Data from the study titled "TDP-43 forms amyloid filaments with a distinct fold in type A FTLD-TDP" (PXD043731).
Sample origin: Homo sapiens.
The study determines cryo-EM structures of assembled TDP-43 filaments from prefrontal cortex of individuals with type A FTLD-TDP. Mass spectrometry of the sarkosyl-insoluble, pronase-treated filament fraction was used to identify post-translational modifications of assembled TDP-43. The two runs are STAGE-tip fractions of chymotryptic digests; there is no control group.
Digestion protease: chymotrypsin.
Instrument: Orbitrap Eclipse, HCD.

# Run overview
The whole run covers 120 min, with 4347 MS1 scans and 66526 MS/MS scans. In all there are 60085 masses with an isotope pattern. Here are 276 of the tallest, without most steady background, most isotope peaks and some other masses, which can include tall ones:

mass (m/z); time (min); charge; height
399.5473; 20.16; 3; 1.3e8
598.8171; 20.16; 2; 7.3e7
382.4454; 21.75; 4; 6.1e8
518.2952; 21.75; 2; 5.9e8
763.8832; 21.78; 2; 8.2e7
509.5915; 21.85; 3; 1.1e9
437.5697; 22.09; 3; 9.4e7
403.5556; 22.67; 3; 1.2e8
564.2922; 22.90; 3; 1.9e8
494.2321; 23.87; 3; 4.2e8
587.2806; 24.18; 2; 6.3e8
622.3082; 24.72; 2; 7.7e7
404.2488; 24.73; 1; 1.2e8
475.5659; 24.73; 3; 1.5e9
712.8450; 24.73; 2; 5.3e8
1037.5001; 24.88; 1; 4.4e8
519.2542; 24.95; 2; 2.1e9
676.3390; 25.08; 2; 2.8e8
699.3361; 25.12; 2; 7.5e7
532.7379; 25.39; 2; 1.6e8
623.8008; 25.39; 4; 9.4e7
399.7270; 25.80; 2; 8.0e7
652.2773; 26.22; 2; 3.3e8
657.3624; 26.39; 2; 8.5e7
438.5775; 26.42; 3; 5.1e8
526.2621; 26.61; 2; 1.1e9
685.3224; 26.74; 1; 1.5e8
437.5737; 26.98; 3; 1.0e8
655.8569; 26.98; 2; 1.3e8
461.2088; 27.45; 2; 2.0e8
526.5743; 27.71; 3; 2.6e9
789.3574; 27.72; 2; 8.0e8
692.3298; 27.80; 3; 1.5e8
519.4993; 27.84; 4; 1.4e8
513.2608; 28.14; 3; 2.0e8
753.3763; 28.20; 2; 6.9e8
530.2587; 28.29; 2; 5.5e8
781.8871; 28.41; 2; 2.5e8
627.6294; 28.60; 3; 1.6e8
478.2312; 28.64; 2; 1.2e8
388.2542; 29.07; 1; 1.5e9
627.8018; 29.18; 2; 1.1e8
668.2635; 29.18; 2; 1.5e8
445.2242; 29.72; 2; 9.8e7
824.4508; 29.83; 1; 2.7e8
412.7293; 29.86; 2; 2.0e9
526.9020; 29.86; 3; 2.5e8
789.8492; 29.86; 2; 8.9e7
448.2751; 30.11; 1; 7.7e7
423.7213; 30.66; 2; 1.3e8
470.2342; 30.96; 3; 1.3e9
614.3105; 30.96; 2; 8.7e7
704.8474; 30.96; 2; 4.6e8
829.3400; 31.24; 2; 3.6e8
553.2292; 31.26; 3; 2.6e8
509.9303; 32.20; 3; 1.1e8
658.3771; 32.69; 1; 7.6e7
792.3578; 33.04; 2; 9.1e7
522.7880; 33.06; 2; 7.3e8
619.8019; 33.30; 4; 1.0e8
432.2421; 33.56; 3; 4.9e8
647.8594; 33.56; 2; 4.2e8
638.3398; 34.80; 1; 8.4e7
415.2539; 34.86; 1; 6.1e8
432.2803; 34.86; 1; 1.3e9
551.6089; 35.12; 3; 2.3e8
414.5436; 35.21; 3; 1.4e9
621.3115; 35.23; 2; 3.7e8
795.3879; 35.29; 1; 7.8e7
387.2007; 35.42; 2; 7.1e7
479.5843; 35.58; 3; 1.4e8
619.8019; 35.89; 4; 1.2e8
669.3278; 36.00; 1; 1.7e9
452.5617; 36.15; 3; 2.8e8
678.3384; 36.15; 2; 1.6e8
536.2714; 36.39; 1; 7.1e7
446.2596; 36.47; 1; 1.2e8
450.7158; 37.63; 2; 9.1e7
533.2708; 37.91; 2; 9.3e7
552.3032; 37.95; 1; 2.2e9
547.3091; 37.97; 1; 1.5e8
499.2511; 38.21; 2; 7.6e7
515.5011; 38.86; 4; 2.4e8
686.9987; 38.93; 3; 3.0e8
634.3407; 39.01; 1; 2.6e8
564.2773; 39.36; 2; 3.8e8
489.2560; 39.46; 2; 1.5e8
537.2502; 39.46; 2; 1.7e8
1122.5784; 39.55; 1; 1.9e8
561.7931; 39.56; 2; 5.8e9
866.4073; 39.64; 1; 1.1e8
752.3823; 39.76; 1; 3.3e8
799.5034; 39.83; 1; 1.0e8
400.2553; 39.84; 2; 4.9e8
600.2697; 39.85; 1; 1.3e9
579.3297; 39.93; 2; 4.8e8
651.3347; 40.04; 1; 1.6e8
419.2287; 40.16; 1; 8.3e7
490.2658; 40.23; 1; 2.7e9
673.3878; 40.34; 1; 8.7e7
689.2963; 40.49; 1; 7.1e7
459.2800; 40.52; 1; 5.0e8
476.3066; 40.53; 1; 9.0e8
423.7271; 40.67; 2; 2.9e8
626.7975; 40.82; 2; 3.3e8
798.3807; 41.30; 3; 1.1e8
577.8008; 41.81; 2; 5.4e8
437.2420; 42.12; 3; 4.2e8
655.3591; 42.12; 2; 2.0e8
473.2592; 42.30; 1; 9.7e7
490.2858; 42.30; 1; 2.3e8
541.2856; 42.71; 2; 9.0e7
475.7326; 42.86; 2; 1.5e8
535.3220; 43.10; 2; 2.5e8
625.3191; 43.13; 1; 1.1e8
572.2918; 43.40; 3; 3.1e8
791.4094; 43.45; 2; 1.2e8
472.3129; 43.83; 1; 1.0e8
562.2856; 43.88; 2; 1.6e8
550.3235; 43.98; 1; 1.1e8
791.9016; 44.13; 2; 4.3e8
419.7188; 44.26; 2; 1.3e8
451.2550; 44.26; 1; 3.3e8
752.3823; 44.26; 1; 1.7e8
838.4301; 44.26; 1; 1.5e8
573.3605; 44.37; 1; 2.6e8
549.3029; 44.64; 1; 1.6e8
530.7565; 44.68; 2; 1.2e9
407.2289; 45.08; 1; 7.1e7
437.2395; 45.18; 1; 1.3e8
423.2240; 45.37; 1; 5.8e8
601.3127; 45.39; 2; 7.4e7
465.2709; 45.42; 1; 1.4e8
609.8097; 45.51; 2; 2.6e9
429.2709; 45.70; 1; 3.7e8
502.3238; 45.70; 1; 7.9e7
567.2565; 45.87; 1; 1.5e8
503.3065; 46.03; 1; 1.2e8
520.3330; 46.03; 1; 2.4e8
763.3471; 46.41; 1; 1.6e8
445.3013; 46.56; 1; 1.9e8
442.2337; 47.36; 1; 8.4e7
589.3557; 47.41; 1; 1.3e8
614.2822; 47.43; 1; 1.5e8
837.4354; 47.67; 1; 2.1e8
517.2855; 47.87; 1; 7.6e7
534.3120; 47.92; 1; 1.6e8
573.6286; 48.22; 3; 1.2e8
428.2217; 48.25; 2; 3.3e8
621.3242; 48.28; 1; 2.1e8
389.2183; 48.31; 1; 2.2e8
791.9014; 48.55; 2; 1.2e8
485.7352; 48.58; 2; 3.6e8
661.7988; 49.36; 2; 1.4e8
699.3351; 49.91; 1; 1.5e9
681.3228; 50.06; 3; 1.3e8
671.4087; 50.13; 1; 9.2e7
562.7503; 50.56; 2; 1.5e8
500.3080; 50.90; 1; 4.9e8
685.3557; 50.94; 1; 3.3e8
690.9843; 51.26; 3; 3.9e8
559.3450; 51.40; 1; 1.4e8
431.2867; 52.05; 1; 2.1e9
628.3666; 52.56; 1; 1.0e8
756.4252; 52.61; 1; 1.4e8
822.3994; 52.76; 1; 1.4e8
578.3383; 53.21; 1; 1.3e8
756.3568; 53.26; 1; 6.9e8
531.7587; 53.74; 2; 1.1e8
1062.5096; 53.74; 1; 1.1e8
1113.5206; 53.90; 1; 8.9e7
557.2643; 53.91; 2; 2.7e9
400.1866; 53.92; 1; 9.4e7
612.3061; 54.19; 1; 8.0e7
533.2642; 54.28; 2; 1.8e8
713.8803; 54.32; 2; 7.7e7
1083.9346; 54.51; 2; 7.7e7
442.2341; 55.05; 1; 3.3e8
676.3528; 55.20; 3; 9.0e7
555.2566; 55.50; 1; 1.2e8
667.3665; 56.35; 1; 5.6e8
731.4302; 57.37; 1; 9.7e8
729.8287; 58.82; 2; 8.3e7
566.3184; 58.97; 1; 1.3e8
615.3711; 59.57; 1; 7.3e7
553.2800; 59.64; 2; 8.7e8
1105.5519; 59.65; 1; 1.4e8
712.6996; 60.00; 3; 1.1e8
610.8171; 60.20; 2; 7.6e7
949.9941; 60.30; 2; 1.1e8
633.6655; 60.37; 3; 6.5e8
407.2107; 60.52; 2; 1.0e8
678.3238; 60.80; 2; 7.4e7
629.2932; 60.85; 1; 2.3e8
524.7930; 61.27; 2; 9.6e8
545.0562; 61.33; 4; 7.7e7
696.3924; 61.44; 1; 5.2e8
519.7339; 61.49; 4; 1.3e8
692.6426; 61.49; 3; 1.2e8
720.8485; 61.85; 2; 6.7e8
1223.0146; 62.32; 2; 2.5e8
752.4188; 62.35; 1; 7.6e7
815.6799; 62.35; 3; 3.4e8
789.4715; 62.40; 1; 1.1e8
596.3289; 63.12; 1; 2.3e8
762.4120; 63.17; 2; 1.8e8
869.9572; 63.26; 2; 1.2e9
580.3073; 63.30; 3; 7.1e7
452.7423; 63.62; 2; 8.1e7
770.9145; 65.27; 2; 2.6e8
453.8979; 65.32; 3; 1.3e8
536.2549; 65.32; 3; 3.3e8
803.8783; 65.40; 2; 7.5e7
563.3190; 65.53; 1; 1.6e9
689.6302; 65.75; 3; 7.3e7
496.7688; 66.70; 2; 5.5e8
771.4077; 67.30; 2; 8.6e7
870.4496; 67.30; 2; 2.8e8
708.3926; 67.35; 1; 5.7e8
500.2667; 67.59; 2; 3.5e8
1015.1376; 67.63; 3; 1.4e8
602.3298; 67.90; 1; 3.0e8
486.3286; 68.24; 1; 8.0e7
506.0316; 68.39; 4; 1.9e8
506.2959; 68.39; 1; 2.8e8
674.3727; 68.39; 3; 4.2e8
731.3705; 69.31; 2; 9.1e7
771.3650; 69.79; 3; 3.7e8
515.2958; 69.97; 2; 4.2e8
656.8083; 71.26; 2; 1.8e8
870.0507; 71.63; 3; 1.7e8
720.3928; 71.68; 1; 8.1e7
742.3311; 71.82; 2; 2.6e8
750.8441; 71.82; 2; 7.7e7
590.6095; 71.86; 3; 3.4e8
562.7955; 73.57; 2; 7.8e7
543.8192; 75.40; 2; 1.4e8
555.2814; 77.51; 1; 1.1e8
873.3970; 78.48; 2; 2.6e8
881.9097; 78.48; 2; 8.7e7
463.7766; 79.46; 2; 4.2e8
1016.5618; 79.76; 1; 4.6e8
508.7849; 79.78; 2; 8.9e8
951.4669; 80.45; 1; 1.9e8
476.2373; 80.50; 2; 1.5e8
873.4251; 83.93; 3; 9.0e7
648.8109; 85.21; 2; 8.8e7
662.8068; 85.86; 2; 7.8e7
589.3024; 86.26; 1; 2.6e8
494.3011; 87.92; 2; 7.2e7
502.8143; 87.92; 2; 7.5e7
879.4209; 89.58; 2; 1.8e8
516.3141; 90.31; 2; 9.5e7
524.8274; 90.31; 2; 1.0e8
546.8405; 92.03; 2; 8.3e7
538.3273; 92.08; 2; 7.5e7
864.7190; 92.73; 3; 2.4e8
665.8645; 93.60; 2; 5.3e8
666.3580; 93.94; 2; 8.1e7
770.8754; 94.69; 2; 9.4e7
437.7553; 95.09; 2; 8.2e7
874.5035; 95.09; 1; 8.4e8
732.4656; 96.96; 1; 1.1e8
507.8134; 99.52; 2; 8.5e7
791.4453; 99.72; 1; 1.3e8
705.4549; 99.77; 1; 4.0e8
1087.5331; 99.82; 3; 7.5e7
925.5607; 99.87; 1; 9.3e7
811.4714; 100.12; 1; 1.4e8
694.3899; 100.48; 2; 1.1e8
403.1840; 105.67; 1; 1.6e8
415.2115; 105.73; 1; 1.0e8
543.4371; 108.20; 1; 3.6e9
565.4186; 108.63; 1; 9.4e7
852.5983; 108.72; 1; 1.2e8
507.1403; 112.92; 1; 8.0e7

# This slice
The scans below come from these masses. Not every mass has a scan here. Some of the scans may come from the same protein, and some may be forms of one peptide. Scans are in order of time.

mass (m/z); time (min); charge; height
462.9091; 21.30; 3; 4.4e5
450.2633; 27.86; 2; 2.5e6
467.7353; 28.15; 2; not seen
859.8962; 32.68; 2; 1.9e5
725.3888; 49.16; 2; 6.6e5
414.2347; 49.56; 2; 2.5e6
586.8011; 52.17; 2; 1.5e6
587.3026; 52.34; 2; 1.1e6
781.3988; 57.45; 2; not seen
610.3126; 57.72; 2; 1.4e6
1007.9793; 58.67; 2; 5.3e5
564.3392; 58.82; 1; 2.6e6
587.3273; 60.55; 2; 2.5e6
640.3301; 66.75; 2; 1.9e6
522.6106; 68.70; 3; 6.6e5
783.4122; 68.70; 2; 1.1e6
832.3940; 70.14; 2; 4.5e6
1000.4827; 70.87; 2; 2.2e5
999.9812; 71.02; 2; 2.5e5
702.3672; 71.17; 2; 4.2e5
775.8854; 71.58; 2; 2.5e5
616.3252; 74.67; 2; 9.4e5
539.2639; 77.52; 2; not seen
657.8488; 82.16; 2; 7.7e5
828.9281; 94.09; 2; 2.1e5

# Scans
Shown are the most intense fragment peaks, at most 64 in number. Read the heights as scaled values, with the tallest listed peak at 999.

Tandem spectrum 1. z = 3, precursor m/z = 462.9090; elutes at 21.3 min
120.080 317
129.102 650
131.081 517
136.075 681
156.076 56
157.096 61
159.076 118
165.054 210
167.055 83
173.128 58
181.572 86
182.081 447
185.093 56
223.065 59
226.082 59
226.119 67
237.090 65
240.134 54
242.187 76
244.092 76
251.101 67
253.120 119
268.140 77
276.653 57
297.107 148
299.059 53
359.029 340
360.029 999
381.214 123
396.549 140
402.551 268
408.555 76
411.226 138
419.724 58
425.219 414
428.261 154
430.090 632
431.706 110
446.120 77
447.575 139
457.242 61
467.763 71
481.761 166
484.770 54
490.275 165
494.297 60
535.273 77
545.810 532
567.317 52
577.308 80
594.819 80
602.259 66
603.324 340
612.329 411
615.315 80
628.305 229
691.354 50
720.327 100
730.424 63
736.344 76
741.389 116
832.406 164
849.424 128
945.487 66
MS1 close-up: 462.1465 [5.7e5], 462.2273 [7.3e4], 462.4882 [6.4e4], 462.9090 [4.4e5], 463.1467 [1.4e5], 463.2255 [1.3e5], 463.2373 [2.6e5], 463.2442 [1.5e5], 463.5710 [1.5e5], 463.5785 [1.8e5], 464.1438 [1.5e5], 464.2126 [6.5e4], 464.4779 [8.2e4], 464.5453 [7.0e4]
Identified fragments: 182.081 y1; 297.107 y2; 268.140 b2; 276.653 b4^2+; 849.424 b7; 425.219 b7^2+; 481.761 b8^2+; 545.810 b9^2+; 603.324 b10^2+; 535.273 b4-17; 832.406 b7-17; 945.487 b8-17; 411.226 int PAEI; 136.075 Imm-Y
Matches:
1) [-17.0265]-QRQRPAEIKDY	firm, 99%

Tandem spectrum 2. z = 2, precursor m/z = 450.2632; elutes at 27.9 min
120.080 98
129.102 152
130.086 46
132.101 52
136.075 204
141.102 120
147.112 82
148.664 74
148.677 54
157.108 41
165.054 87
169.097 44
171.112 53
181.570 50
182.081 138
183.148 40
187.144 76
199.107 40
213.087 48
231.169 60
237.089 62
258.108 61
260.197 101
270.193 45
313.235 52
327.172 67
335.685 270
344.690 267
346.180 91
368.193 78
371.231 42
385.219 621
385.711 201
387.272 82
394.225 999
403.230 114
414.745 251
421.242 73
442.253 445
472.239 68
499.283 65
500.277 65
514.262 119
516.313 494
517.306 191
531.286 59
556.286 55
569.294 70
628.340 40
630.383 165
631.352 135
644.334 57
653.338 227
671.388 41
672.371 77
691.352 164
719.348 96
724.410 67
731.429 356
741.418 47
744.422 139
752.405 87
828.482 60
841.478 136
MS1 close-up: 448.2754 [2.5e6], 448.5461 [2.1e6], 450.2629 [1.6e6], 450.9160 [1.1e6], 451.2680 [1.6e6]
Identified fragments: 147.112 y1; 260.197 y2; 630.383 y5; 731.429 y6; 828.482 y7; 414.745 y7^2+; 169.097 b2; 129.102 y1-18; 130.086 y1-17; 371.231 y3-18; 499.283 y4-18; 500.277 y4-17; 141.102 a2
Matches:
1) APTIQEIK	firm, 99%

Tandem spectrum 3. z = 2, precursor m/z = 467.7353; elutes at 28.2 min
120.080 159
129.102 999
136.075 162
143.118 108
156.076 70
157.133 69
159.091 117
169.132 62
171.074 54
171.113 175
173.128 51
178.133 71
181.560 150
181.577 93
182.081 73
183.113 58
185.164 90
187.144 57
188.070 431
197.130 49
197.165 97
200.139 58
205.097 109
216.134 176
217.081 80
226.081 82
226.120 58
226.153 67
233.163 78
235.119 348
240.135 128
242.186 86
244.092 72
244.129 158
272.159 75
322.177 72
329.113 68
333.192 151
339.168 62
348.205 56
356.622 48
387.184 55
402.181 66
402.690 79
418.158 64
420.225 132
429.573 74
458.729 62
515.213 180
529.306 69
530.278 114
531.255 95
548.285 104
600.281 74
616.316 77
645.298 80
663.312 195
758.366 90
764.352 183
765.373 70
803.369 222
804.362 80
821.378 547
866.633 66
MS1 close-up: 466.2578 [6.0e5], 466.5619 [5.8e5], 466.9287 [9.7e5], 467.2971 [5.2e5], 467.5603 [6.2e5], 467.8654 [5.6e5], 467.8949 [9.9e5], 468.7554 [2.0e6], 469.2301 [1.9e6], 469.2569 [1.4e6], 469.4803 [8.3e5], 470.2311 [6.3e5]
Identified fragments: 205.097 y1; 333.192 y2; 420.225 y3; 548.285 y4; 663.312 y5; 764.352 y6; 821.378 y7; 171.113 b2; 272.159 b3; 387.184 b4; 530.278 y4-18; 531.255 y4-17; 645.298 y5-18; 803.369 y7-18; 804.362 y7-17; 402.181 y7-18^2+; 143.118 a2; 458.729 parent-18^2+; 159.091 Imm-W
Matches:
1) LGTDQSKW	firm, 99%

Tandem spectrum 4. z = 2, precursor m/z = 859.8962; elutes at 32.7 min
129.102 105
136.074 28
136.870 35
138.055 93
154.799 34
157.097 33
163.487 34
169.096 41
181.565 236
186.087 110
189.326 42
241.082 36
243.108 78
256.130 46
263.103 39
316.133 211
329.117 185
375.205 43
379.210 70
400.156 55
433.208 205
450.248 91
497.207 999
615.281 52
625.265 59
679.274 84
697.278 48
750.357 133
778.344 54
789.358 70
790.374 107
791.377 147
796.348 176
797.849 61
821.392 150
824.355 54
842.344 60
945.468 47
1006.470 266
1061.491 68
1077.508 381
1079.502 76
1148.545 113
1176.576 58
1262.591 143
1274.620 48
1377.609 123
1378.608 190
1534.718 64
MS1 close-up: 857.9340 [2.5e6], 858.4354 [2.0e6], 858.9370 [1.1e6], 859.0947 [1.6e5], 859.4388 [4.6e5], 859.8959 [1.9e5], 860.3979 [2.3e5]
Identified fragments: 379.210 y3; 450.248 y4; 750.357 y7; 821.392 y8; 1006.470 y10; 1077.508 y11; 1148.545 y12; 1262.591 y13; 1377.609 y14; 186.087 b2; 243.108 b3; 625.265 b7-17; 1378.608 y14 isotope
Matches:
1) GQGVDNAAGQAGNEAGRF	firm, 99%

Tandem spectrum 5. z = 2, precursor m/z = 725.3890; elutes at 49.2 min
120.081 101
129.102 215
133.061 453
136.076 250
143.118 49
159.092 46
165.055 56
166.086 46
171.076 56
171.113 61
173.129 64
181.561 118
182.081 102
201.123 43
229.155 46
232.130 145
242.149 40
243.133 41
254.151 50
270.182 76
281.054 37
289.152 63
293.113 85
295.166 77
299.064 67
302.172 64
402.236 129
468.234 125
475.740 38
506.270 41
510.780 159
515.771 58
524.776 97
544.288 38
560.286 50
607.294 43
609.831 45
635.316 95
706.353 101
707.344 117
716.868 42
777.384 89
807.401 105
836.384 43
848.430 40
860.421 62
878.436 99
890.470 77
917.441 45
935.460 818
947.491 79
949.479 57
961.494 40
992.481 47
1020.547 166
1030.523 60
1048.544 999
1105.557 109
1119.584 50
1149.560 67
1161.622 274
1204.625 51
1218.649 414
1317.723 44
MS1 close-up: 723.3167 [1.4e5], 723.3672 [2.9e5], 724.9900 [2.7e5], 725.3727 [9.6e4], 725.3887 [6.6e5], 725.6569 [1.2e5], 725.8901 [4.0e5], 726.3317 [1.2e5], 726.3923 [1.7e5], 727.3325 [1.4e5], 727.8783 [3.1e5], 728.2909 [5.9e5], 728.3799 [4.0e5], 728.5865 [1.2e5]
Identified fragments: 133.061 y1; 232.130 y2; 289.152 y3; 402.236 y4; 201.123 b2; 506.270 b5; 635.316 b6; 706.353 b7; 807.401 b8; 878.436 b9; 935.460 b10; 468.234 b10^2+; 1048.544 b11; 524.776 b11^2+; 1161.622 b12; 1218.649 b13; 609.831 b13^2+; 1317.723 b14; 254.151 b3-18; 860.421 b9-18; 917.441 b10-18; 1030.523 b11-18; 515.771 b11-18^2+; 173.129 a2; 1020.547 a11; 143.118 int GI-28; 171.113 int GI; 242.149 int AGI; 270.182 int IGV
Matches:
1) VTAPHEATAGIIGVN	firm, 99%

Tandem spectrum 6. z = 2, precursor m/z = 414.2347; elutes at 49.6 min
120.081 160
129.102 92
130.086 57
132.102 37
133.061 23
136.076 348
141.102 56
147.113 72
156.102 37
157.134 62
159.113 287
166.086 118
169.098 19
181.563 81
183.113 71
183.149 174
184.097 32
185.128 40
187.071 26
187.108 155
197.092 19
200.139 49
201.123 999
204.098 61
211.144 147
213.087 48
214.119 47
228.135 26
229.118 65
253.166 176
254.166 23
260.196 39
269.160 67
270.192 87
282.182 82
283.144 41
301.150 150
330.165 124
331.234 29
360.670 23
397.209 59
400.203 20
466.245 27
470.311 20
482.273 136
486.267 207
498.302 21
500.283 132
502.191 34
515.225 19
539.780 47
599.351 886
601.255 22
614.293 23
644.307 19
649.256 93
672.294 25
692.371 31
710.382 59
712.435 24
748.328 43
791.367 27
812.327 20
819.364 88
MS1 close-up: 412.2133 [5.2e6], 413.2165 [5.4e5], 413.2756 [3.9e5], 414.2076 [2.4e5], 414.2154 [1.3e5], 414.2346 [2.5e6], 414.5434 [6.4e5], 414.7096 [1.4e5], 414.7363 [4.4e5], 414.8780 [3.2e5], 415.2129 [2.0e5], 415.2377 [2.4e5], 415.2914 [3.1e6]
Identified fragments: 330.165 y3; 486.267 y4; 599.351 y5; 712.435 y6; 229.118 b2; 498.302 b4; 710.382 b6; 692.371 b6-18; 201.123 a2; 470.311 a4; 482.273 int LRPD
Matches:
1) DLLRPDV	firm, 99%

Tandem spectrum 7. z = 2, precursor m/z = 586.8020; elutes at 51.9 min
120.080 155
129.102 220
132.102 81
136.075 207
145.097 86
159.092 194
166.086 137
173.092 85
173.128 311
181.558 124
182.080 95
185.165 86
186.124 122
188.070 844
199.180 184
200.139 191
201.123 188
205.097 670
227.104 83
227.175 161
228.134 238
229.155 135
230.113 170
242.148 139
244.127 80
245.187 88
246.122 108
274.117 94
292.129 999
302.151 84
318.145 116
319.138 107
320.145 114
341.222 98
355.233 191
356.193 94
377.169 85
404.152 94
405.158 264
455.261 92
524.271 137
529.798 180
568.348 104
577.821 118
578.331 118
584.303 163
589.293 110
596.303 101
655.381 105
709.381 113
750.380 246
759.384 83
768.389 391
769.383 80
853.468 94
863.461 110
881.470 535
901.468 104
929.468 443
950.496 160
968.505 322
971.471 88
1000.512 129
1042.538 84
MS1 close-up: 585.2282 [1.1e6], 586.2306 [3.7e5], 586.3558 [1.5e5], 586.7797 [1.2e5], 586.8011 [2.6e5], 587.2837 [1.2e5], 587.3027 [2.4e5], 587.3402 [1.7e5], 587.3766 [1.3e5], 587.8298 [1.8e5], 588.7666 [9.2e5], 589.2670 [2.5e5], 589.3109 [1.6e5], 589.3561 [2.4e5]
Identified fragments: 205.097 y1; 292.129 y2; 589.293 y5; 1000.512 y9; 173.092 b2; 230.113 b3; 455.261 b5; 228.134 b5^2+; 584.303 b6; 768.389 b8; 881.470 b9; 968.505 b10; 274.117 y2-18; 750.380 b8-18; 863.461 b9-18; 950.496 b10-18; 145.097 a2; 173.128 int SI-28; 186.124 int GK; 201.123 int SI; 227.104 int PE; 524.271 int PEPSI; 159.092 Imm-W
Matches:
1) ATGKPEPSISW	firm, 99%

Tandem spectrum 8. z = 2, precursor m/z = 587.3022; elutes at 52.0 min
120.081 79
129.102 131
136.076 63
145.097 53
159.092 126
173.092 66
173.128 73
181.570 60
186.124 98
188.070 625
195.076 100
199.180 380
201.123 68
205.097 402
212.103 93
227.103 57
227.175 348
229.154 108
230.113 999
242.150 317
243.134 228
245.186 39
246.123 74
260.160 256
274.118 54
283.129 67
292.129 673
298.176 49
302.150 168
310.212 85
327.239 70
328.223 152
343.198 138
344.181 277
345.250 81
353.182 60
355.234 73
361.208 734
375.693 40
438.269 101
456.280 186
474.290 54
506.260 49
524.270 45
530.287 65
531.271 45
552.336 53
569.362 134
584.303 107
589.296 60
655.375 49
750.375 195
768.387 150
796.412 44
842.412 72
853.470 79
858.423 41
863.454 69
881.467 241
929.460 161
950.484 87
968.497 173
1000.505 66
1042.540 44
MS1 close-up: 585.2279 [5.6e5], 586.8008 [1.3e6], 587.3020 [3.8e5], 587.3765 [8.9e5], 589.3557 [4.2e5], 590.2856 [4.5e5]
Identified fragments: 205.097 y1; 292.129 y2; 589.296 y5; 1000.505 y9; 173.092 b2; 230.113 b3; 584.303 b6; 768.387 b8; 881.467 b9; 968.497 b10; 274.118 y2-18; 212.103 b3-18; 750.375 b8-18; 375.693 b8-18^2+; 863.454 b9-18; 950.484 b10-18; 145.097 a2; 853.470 a9; 298.176 int PSI; 524.270 int PEPSI; 159.092 Imm-W
Matches:
1) ATGKPEPSISW picked at isotope +1	firm, 99%

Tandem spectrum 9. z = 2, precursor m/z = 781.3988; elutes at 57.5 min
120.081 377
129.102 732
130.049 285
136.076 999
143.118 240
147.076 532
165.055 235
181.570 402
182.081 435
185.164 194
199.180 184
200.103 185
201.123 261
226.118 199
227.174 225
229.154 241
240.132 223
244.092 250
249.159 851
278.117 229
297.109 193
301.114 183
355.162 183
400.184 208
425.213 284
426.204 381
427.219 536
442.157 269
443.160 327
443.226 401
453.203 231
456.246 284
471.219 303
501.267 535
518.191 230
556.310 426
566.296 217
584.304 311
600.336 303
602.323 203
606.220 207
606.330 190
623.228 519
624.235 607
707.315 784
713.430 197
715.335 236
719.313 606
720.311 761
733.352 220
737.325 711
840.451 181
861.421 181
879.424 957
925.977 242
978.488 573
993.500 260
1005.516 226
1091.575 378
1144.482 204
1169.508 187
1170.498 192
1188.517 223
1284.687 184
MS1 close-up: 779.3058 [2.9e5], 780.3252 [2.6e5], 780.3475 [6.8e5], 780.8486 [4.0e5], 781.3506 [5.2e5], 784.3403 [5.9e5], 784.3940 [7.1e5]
Identified fragments: 147.076 y1; 278.117 y2; 606.330 y5; 879.424 y8; 978.488 y9; 1091.575 y10; 301.114 b4; 471.219 b6; 584.304 b7; 1284.687 b14; 130.049 y1-17; 861.421 y8-18; 566.296 b7-18; 443.226 a6; 556.310 a7
Matches:
1) AGGDGLLVGSEKVTMQ	good, 90%

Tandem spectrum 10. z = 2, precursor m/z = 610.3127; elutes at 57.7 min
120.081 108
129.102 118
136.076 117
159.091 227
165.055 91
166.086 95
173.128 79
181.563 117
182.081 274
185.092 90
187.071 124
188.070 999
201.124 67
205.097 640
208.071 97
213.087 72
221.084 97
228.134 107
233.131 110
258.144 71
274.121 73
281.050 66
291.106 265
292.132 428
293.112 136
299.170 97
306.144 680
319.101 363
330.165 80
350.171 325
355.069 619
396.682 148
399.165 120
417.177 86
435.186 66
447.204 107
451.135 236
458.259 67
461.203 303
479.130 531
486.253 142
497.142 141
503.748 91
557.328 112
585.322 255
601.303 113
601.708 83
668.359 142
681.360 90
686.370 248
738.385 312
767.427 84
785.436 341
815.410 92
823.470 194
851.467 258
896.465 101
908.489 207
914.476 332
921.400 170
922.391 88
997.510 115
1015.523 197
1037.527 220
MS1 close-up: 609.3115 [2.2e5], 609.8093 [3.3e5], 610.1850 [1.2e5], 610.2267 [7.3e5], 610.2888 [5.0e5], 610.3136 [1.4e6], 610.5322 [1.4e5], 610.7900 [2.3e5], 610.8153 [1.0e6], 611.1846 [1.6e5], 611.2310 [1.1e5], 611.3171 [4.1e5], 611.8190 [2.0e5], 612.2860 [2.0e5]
Identified fragments: 205.097 y1; 306.144 y2; 435.186 y3; 258.144 b2; 486.253 b4; 585.322 b5; 686.370 b6; 785.436 b7; 914.476 b8; 1015.523 b9; 417.177 y3-18; 668.359 b6-18; 767.427 b7-18; 896.465 b8-18; 997.510 b9-18; 458.259 a4; 557.328 a5; 601.303 parent-18^2+; 330.165 int TVE; 159.091 Imm-W
Matches:
1) KEEVVTVETW	firm, 99%

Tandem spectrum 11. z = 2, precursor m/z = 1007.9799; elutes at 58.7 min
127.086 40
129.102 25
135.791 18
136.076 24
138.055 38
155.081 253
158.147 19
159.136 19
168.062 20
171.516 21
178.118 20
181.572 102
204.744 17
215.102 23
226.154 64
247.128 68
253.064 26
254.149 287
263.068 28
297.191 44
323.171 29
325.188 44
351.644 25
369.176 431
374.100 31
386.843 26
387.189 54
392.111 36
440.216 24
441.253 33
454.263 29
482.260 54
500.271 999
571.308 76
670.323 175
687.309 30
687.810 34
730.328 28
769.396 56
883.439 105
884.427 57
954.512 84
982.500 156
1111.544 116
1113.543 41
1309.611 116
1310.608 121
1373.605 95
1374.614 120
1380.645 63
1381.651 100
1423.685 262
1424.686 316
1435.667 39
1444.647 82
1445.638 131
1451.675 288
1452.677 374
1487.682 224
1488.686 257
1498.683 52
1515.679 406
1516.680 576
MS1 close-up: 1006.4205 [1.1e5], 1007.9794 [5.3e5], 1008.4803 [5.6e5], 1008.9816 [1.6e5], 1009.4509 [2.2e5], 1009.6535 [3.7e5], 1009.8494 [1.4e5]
Identified fragments: 247.128 y2; 500.271 y5; 571.308 y6; 441.253 b4; 670.323 b7; 769.396 b8; 883.439 b9; 982.500 b10; 1111.544 b11; 1373.605 b13; 687.309 b13^2+; 1444.647 b14; 1515.679 b15; 482.260 y5-18; 1309.611 b13-64; 1380.645 b14-64; 1451.675 b15-64; 954.512 a10; 1487.682 a15; 254.149 int PGV; 325.188 int APGV; 369.176 int PGVD; 374.100 int EM[+15.9949]D-18; 392.111 int EM[+15.9949]D; 687.810 b13^2+ isotope; 1310.608 b13-64 isotope; 1374.614 b13 isotope; 1381.651 b14-64 isotope; 1452.677 b15-64 isotope; 1488.686 a15 isotope; 1516.680 b15 isotope
Matches:
1) RGQVGGDVNVEM[+15.9949]DAAPGVDL	firm, 99%

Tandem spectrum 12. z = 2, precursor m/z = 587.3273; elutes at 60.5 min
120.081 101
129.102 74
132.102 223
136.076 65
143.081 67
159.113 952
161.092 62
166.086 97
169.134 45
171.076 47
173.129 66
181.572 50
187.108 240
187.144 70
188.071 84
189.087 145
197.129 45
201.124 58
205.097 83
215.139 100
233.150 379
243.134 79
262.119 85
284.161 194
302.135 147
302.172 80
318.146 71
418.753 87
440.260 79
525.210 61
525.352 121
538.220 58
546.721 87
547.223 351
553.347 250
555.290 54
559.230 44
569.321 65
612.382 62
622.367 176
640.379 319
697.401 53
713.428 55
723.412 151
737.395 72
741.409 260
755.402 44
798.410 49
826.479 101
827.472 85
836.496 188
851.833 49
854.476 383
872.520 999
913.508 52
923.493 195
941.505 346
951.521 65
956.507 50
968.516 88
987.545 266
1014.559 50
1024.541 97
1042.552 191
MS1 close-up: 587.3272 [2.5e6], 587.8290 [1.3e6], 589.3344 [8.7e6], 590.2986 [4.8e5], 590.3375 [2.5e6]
Identified fragments: 132.102 y1; 233.150 y2; 872.520 y8; 987.545 y9; 187.108 b2; 302.135 b3; 555.290 b5; 854.476 b8; 941.505 b9; 1042.552 b10; 215.139 y2-18; 302.172 y3-18; 923.493 b9-18; 1024.541 b10-18; 159.113 a2; 826.479 a8; 913.508 a9; 1014.559 a10; 161.092 int ST-28; 171.076 int ST-18; 173.129 int SI-28; 189.087 int ST; 201.124 int SI; 440.260 int PRVS; 553.347 int PRVSI; 640.379 int PRVSIS
Matches:
1) SVDPRVSISTL	firm, 99%

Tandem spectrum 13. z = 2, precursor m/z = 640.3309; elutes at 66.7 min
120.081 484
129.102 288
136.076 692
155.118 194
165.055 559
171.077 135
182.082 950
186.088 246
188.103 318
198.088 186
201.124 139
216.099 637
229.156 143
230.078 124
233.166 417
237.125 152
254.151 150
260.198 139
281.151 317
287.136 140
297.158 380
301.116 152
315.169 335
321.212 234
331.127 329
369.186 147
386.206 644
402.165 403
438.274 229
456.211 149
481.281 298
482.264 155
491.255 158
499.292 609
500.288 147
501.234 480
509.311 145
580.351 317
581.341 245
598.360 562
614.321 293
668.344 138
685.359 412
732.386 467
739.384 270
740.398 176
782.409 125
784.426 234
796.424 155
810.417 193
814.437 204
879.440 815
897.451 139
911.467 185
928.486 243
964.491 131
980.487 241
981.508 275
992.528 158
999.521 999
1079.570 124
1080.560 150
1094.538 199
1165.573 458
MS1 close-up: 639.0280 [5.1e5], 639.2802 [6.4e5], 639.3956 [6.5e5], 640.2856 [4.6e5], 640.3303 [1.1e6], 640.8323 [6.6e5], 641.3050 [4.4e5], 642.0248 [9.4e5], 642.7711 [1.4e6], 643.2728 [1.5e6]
Identified fragments: 182.082 y1; 281.151 y2; 216.099 b2; 315.169 b3; 386.206 b4; 499.292 b5; 598.360 b6; 814.437 b8; 928.486 b9; 999.521 b10; 198.088 b2-18; 297.158 b3-18; 369.186 b4-17; 481.281 b5-18; 482.264 b5-17; 580.351 b6-18; 581.341 b6-17; 796.424 b8-18; 981.508 b10-18; 188.103 a2; 186.088 int NA; 201.124 int TV; 230.078 int DN; 301.116 int DNA; 331.127 int TDN; 402.165 int TDNA; 136.076 Imm-Y
Matches:
1) NTVALVTDNAVY	firm, 99%

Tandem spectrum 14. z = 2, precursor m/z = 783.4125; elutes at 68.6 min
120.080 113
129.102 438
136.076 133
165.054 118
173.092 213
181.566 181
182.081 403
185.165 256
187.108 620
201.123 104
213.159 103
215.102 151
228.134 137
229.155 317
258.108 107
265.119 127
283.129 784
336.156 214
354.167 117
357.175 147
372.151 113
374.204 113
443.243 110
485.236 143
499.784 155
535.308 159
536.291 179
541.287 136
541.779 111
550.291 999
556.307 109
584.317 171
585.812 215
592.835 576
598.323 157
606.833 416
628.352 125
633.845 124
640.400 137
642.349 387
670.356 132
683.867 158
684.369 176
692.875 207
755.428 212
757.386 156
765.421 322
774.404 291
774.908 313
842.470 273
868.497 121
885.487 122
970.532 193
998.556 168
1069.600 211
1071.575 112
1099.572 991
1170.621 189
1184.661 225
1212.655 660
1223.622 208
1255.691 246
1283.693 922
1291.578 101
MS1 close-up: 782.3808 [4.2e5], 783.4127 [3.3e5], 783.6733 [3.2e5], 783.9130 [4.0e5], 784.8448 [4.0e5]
Identified fragments: 182.081 y1; 283.129 y2; 354.167 y3; 1223.622 y10; 215.102 b2; 842.470 b7; 970.532 b8; 1099.572 b9; 550.291 b9^2+; 1212.655 b10; 606.833 b10^2+; 1283.693 b11; 642.349 b11^2+; 692.875 b12^2+; 265.119 y2-18; 336.156 y3-18; 541.287 b9-18^2+; 541.779 b9-17^2+; 598.323 b10-17^2+; 633.845 b11-17^2+; 683.867 b12-18^2+; 684.369 b12-17^2+; 187.108 a2; 1071.575 a9; 1184.661 a10; 1255.691 a11; 774.404 parent-18^2+; 173.092 int AT; 258.108 int EQ; 136.076 Imm-Y; 774.908 parent-18^2+ isotope
Matches:
1) DVKTRLEQEIATY	firm, 99%

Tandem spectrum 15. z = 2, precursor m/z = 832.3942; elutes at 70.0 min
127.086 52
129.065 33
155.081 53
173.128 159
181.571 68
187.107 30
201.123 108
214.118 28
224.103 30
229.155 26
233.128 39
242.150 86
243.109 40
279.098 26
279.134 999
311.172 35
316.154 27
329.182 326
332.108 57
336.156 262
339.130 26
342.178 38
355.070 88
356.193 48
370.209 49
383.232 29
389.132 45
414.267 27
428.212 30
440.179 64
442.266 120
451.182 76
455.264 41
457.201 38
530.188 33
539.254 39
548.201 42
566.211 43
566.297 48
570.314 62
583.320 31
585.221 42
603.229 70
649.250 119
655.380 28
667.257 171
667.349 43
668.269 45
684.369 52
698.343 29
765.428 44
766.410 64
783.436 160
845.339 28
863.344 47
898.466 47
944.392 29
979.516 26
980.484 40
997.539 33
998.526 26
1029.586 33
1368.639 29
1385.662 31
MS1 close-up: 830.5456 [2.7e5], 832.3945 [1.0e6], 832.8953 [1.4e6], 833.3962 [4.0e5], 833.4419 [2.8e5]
Identified fragments: 279.134 y2; 336.156 y3; 451.182 y4; 566.211 y5; 667.257 y6; 201.123 b2; 329.182 b3; 442.266 b4; 684.369 b6; 783.436 b7; 898.466 b8; 997.539 b9; 1385.662 b13; 548.201 y5-18; 649.250 y6-18; 863.344 y8-18; 311.172 b3-18; 765.428 b7-18; 766.410 b7-17; 979.516 b9-18; 1368.639 b13-17; 173.128 a2; 127.086 int GP-28; 155.081 int GP; 214.118 int NV; 242.150 int LQ; 243.109 int QN; 332.108 int TDD; 342.178 int QNV; 356.193 int IQN; 370.209 int QIQ; 389.132 int TDDG; 428.212 int NVDV; 455.264 int IQNV; 457.201 int QNVD
Matches:
1) SLQIQNVDVTDDGPY	firm, 99%

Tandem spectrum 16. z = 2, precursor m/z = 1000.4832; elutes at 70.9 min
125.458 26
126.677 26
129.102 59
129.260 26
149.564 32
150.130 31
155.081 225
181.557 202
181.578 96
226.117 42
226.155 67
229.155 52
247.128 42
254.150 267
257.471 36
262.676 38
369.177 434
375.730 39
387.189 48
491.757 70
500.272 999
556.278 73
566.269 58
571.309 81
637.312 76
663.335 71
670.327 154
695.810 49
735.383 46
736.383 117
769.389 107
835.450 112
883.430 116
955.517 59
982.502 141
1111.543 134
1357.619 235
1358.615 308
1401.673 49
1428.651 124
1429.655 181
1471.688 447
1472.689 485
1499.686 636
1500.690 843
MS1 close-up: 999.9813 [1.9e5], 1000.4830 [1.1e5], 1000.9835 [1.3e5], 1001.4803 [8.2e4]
Identified fragments: 247.128 y2; 500.272 y5; 571.309 y6; 670.327 b7; 769.389 b8; 883.430 b9; 982.502 b10; 491.757 b10^2+; 1111.543 b11; 556.278 b11^2+; 1357.619 b13; 1428.651 b14; 1499.686 b15; 1471.688 a15; 226.117 int APG; 254.150 int PGV; 369.177 int PGVD; 1358.615 b13 isotope; 1429.655 b14 isotope; 1472.689 a15 isotope; 1500.690 b15 isotope
Matches:
1) RGQVGGDVNVEMDAAPGVDL picked at isotope +1	good, 90%

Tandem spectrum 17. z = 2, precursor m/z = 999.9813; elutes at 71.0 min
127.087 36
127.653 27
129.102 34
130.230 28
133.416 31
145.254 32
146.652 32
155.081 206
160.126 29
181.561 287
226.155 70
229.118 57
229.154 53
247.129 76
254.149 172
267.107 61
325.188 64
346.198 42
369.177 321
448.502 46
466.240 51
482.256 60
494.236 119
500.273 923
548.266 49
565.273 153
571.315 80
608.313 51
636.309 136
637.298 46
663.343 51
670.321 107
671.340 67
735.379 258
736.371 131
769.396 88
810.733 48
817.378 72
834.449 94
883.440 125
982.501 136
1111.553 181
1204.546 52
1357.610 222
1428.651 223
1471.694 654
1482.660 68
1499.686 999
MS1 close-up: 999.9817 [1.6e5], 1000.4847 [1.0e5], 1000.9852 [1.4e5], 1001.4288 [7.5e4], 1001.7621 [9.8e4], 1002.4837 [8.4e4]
Against scan 11, the neutral mass is about 16.00 Da lighter. Recurring here: that scan's b7, b8, b9, b10, b11, y2, y5 and y6. Moved by the same mass: that scan's b13 to 1357.610, b14 to 1428.651, b15 to 1499.686.
Identified fragments: 247.129 y2; 346.198 y3; 500.273 y5; 571.315 y6; 670.321 b7; 769.396 b8; 883.440 b9; 982.501 b10; 1111.553 b11; 1357.610 b13; 1428.651 b14; 1499.686 b15; 229.118 y2-18; 482.256 y5-18; 1482.660 b15-17; 1471.694 a15; 127.087 int PG-28; 155.081 int PG; 254.149 int PGV; 325.188 int APGV; 369.177 int PGVD
Matches:
1) RGQVGGDVNVEMDAAPGVDL	firm, 99%

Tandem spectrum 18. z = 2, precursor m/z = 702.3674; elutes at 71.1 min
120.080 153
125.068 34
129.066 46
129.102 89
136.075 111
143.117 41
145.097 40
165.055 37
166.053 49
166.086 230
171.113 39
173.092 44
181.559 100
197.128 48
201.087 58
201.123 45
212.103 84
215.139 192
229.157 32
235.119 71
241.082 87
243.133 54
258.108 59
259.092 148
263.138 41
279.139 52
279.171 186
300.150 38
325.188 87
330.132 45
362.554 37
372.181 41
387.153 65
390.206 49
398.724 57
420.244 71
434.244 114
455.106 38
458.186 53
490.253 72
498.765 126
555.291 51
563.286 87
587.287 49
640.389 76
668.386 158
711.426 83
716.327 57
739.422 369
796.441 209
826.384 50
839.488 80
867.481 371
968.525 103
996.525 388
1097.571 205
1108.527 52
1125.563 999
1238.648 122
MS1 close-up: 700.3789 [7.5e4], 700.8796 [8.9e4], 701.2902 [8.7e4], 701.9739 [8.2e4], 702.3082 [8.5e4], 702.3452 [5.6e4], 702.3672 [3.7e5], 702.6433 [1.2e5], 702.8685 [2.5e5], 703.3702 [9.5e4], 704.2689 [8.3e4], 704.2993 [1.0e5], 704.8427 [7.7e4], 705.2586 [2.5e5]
Identified fragments: 166.086 y1; 279.171 y2; 171.113 b2; 668.386 b6; 739.422 b7; 796.441 b8; 398.724 b8^2+; 867.481 b9; 434.244 b9^2+; 996.525 b10; 498.765 b10^2+; 1125.563 b11; 563.286 b11^2+; 1238.648 b12; 390.206 y3-18; 490.253 b10-17^2+; 143.117 a2; 640.389 a6; 711.426 a7; 839.488 a9; 968.525 a10; 1097.571 a11; 129.066 int AG; 173.092 int AE-28; 201.087 int AE; 215.139 int EL-28; 241.082 int EE-18; 243.133 int EL; 258.108 int GAE; 259.092 int EE; 330.132 int AEE; 387.153 int GAEE; 120.080 Imm-F
Matches:
1) AVRNNLAGAEELF	firm, 99%

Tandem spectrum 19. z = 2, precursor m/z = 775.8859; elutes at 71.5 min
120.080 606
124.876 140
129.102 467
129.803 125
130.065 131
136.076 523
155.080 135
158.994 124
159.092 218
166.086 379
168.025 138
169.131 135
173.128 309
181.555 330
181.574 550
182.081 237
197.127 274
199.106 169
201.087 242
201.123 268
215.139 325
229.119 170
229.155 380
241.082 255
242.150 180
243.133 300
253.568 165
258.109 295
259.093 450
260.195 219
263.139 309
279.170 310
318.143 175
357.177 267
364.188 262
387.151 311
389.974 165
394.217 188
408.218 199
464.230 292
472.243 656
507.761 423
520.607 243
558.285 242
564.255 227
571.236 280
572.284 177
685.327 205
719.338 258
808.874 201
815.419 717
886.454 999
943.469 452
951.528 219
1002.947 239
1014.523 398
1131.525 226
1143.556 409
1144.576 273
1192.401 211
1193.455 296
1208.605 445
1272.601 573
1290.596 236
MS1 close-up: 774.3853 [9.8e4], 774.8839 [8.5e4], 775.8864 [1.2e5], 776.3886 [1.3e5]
Against scan 18, this peptide measures about 147.04 Da heavier. Shared peaks include that scan's y1 and y2. Shifted by that mass, divided by the ion's charge: scan 18's b2 to 318.143 (b3 here), b6 to 815.419 (b7 here), b7 to 886.454 (b8 here), b8 to 943.469 (b9 here), b8^2+ to 472.243 (b9^2+ here).
Identified fragments: 166.086 y1; 279.170 y2; 408.218 y3; 318.143 b3; 815.419 b7; 886.454 b8; 943.469 b9; 472.243 b9^2+; 1014.523 b10; 507.761 b10^2+; 1143.556 b11; 572.284 b11^2+; 1272.601 b12; 155.080 b2-64; 1208.605 b12-64; 242.150 int LAG; 258.109 int GAE; 387.151 int GAEE; 120.080 Imm-F
Matches:
1) M[+15.9949]AVRNNLAGAEELF	firm, 99%

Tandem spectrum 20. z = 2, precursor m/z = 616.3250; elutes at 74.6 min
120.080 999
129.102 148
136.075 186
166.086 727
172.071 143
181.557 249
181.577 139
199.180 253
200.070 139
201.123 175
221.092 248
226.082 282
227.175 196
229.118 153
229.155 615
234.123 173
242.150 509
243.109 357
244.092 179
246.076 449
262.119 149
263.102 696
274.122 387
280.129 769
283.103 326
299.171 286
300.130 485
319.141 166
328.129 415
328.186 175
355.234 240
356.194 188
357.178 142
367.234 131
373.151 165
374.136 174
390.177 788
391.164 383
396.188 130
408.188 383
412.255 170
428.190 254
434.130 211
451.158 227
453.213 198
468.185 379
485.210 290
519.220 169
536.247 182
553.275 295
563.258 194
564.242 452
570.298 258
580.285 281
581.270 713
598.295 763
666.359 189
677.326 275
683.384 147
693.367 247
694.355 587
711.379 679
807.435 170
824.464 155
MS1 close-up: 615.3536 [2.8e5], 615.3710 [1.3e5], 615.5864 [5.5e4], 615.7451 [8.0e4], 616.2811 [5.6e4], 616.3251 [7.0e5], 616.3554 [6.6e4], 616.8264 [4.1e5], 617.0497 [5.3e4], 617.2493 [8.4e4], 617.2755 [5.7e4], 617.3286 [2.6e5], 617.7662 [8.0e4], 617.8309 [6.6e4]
Identified fragments: 166.086 y1; 280.129 y2; 408.188 y3; 172.071 b2; 300.130 b3; 428.190 b4; 485.210 b5; 598.295 b6; 711.379 b7; 824.464 b8; 262.119 y2-18; 263.102 y2-17; 390.177 y3-18; 391.164 y3-17; 283.103 b3-17; 468.185 b5-17; 580.285 b6-18; 581.270 b6-17; 693.367 b7-18; 694.355 b7-17; 807.435 b8-17; 570.298 a6; 683.384 a7; 199.180 int II-28; 227.175 int II; 242.150 int IQ; 243.109 int QN; 299.171 int QGI; 355.234 int IIQ; 356.194 int IQN; 412.255 int QGII; 120.080 Imm-F
Matches:
1) NGQQGIIIQNF	firm, 99%

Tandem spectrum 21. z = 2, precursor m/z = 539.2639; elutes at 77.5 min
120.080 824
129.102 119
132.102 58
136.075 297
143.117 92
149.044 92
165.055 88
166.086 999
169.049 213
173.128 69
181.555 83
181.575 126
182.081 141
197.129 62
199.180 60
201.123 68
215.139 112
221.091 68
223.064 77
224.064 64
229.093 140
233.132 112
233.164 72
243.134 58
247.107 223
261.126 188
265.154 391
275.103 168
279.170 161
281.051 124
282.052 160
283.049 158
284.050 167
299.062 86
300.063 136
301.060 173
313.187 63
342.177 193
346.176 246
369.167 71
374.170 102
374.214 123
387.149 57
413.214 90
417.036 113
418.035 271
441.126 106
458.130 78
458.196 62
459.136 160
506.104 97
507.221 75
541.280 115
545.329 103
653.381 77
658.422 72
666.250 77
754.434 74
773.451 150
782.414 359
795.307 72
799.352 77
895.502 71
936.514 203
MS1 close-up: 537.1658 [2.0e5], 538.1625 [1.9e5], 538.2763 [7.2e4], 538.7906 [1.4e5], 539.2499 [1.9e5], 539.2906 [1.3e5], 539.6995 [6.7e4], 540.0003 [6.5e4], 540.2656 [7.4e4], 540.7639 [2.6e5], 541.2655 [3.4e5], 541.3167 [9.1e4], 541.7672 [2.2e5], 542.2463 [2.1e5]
Against scan 18, the neutral mass is about 326.21 Da lighter. The peaks in common include scan 18's y1 and y2. Shifted by that mass: that scan's b6 to 342.177 (b3 here), b7 to 413.214 (b4 here), b11 to 799.352 (b8 here).
Identified fragments: 166.086 y1; 279.170 y2; 229.093 b2; 342.177 b3; 413.214 b4; 799.352 b8; 313.187 int LAGA; 387.149 int GAEE; 120.080 Imm-F
Matches:
1) NNLAGAEELF	firm, 99%

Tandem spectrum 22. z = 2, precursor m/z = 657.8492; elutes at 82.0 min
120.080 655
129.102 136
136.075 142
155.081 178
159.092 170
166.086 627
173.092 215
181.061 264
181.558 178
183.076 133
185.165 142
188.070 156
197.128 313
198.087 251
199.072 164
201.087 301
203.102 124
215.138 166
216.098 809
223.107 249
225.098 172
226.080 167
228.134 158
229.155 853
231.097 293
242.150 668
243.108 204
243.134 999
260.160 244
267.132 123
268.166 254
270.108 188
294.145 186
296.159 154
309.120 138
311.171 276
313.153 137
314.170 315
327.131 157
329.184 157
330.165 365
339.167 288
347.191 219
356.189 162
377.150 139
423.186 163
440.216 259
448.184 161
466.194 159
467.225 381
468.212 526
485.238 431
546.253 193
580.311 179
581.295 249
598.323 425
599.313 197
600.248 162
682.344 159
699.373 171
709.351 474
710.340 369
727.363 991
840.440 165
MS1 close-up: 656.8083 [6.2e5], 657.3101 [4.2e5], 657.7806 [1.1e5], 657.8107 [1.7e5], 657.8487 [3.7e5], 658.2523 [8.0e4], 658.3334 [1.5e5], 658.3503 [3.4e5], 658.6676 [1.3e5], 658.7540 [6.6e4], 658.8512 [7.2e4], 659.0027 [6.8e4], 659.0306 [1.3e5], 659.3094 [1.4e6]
Identified fragments: 260.160 y2; 347.191 y3; 243.108 b2; 356.189 b3; 485.238 b4; 598.323 b5; 727.363 b6; 840.440 b7; 242.150 y2-18; 243.134 y2-17; 329.184 y3-18; 330.165 y3-17; 699.373 y6-18; 225.098 b2-18; 226.080 b2-17; 339.167 b3-17; 467.225 b4-18; 468.212 b4-17; 580.311 b5-18; 581.295 b5-17; 709.351 b6-18; 710.340 b6-17; 198.087 int QS-18; 216.098 int QS; 228.134 int NL
Matches:
1) QNLEIELQSQL	firm, 99%

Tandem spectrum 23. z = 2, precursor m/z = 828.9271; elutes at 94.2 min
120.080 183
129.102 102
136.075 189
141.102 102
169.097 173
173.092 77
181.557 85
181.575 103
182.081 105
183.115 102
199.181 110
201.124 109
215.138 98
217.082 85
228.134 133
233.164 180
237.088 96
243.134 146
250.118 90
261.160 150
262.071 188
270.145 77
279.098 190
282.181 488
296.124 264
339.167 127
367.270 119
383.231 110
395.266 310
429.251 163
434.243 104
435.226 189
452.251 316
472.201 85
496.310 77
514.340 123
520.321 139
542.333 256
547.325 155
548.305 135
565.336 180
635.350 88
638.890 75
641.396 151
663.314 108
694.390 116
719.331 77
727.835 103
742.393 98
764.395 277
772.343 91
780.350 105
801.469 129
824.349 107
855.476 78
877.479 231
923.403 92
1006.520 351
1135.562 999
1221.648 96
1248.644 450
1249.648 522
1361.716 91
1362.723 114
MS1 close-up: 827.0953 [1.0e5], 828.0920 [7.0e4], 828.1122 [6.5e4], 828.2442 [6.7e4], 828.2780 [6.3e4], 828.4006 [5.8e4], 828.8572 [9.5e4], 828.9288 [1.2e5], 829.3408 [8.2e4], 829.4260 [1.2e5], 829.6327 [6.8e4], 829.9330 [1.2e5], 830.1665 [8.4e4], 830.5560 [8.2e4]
Identified fragments: 182.081 y1; 296.124 y2; 520.321 b5; 635.350 b6; 764.395 b7; 877.479 b8; 1006.520 b9; 1135.562 b10; 1248.644 b11; 1361.716 b12; 279.098 y2-17; 136.075 Imm-Y; 1249.648 b11 isotope; 1362.723 b12 isotope
Matches:
1) IVVHADELEELINY	firm, 99%

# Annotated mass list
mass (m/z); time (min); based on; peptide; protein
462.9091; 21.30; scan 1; [-17.0265]-QRQRPAEIKDY; KRT14 (or a close relative)
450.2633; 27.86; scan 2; APTIQEIK; NEGR1
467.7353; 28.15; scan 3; LGTDQSKW; ESD
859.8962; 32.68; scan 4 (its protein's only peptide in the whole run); GQGVDNAAGQAGNEAGRF; SBSN (rests on one peptide)
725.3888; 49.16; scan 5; VTAPHEATAGIIGVN; CLTC
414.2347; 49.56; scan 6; DLLRPDV; CLTC
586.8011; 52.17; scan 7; ATGKPEPSISW; NEGR1
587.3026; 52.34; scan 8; ATGKPEPSISW picked at isotope +1; NEGR1
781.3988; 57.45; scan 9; AGGDGLLVGSEKVTMQ; KRT14 (or a close relative)
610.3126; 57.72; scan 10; KEEVVTVETW; GSTP1
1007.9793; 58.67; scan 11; RGQVGGDVNVEM[+15.9949]DAAPGVDL; KRT14 (or a close relative)
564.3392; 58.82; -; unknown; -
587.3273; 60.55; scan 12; SVDPRVSISTL; NEGR1
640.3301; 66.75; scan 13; NTVALVTDNAVY; CLTC
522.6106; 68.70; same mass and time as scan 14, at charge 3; DVKTRLEQEIATY; KRT14 (or a close relative)
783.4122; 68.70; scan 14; DVKTRLEQEIATY; KRT14 (or a close relative)
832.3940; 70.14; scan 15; SLQIQNVDVTDDGPY; NEGR1
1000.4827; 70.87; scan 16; RGQVGGDVNVEMDAAPGVDL picked at isotope +1; KRT14 (or a close relative)
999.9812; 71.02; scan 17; RGQVGGDVNVEMDAAPGVDL; KRT14 (or a close relative)
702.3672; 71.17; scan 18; AVRNNLAGAEELF; CLTC
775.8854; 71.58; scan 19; M[+15.9949]AVRNNLAGAEELF; CLTC
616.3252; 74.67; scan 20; NGQQGIIIQNF; NEGR1
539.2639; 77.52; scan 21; NNLAGAEELF; CLTC
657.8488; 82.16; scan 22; QNLEIELQSQL; KRT14 (or a close relative)
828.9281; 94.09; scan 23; IVVHADELEELINY; CLTC

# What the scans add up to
- Scans 1, 9, 11, 14, 16, 17 and 22: 5 peptides of Keratin, type I cytoskeletal 14 (KRT14, P02533). These scans cover residues 105-120, 152-162, 261-280, 339-349 and 403-415 of its 472 residues. 3 of the peptides could also come from a close relative.
- Scans 2, 7, 8, 12, 15 and 20: 5 peptides of Neuronal growth regulator 1 (NEGR1, Q7Z3B1). These scans cover residues 86-96, 102-116, 162-172, 224-231 and 266-276 of its 354 residues.
- Scans 5, 6, 13, 18, 19, 21 and 23: 7 peptides of Clathrin heavy chain 1 (CLTC, Q00610). These scans cover residues 117-128, 305-319, 351-364, 1276-1289 and 1575-1581 of its 1675 residues.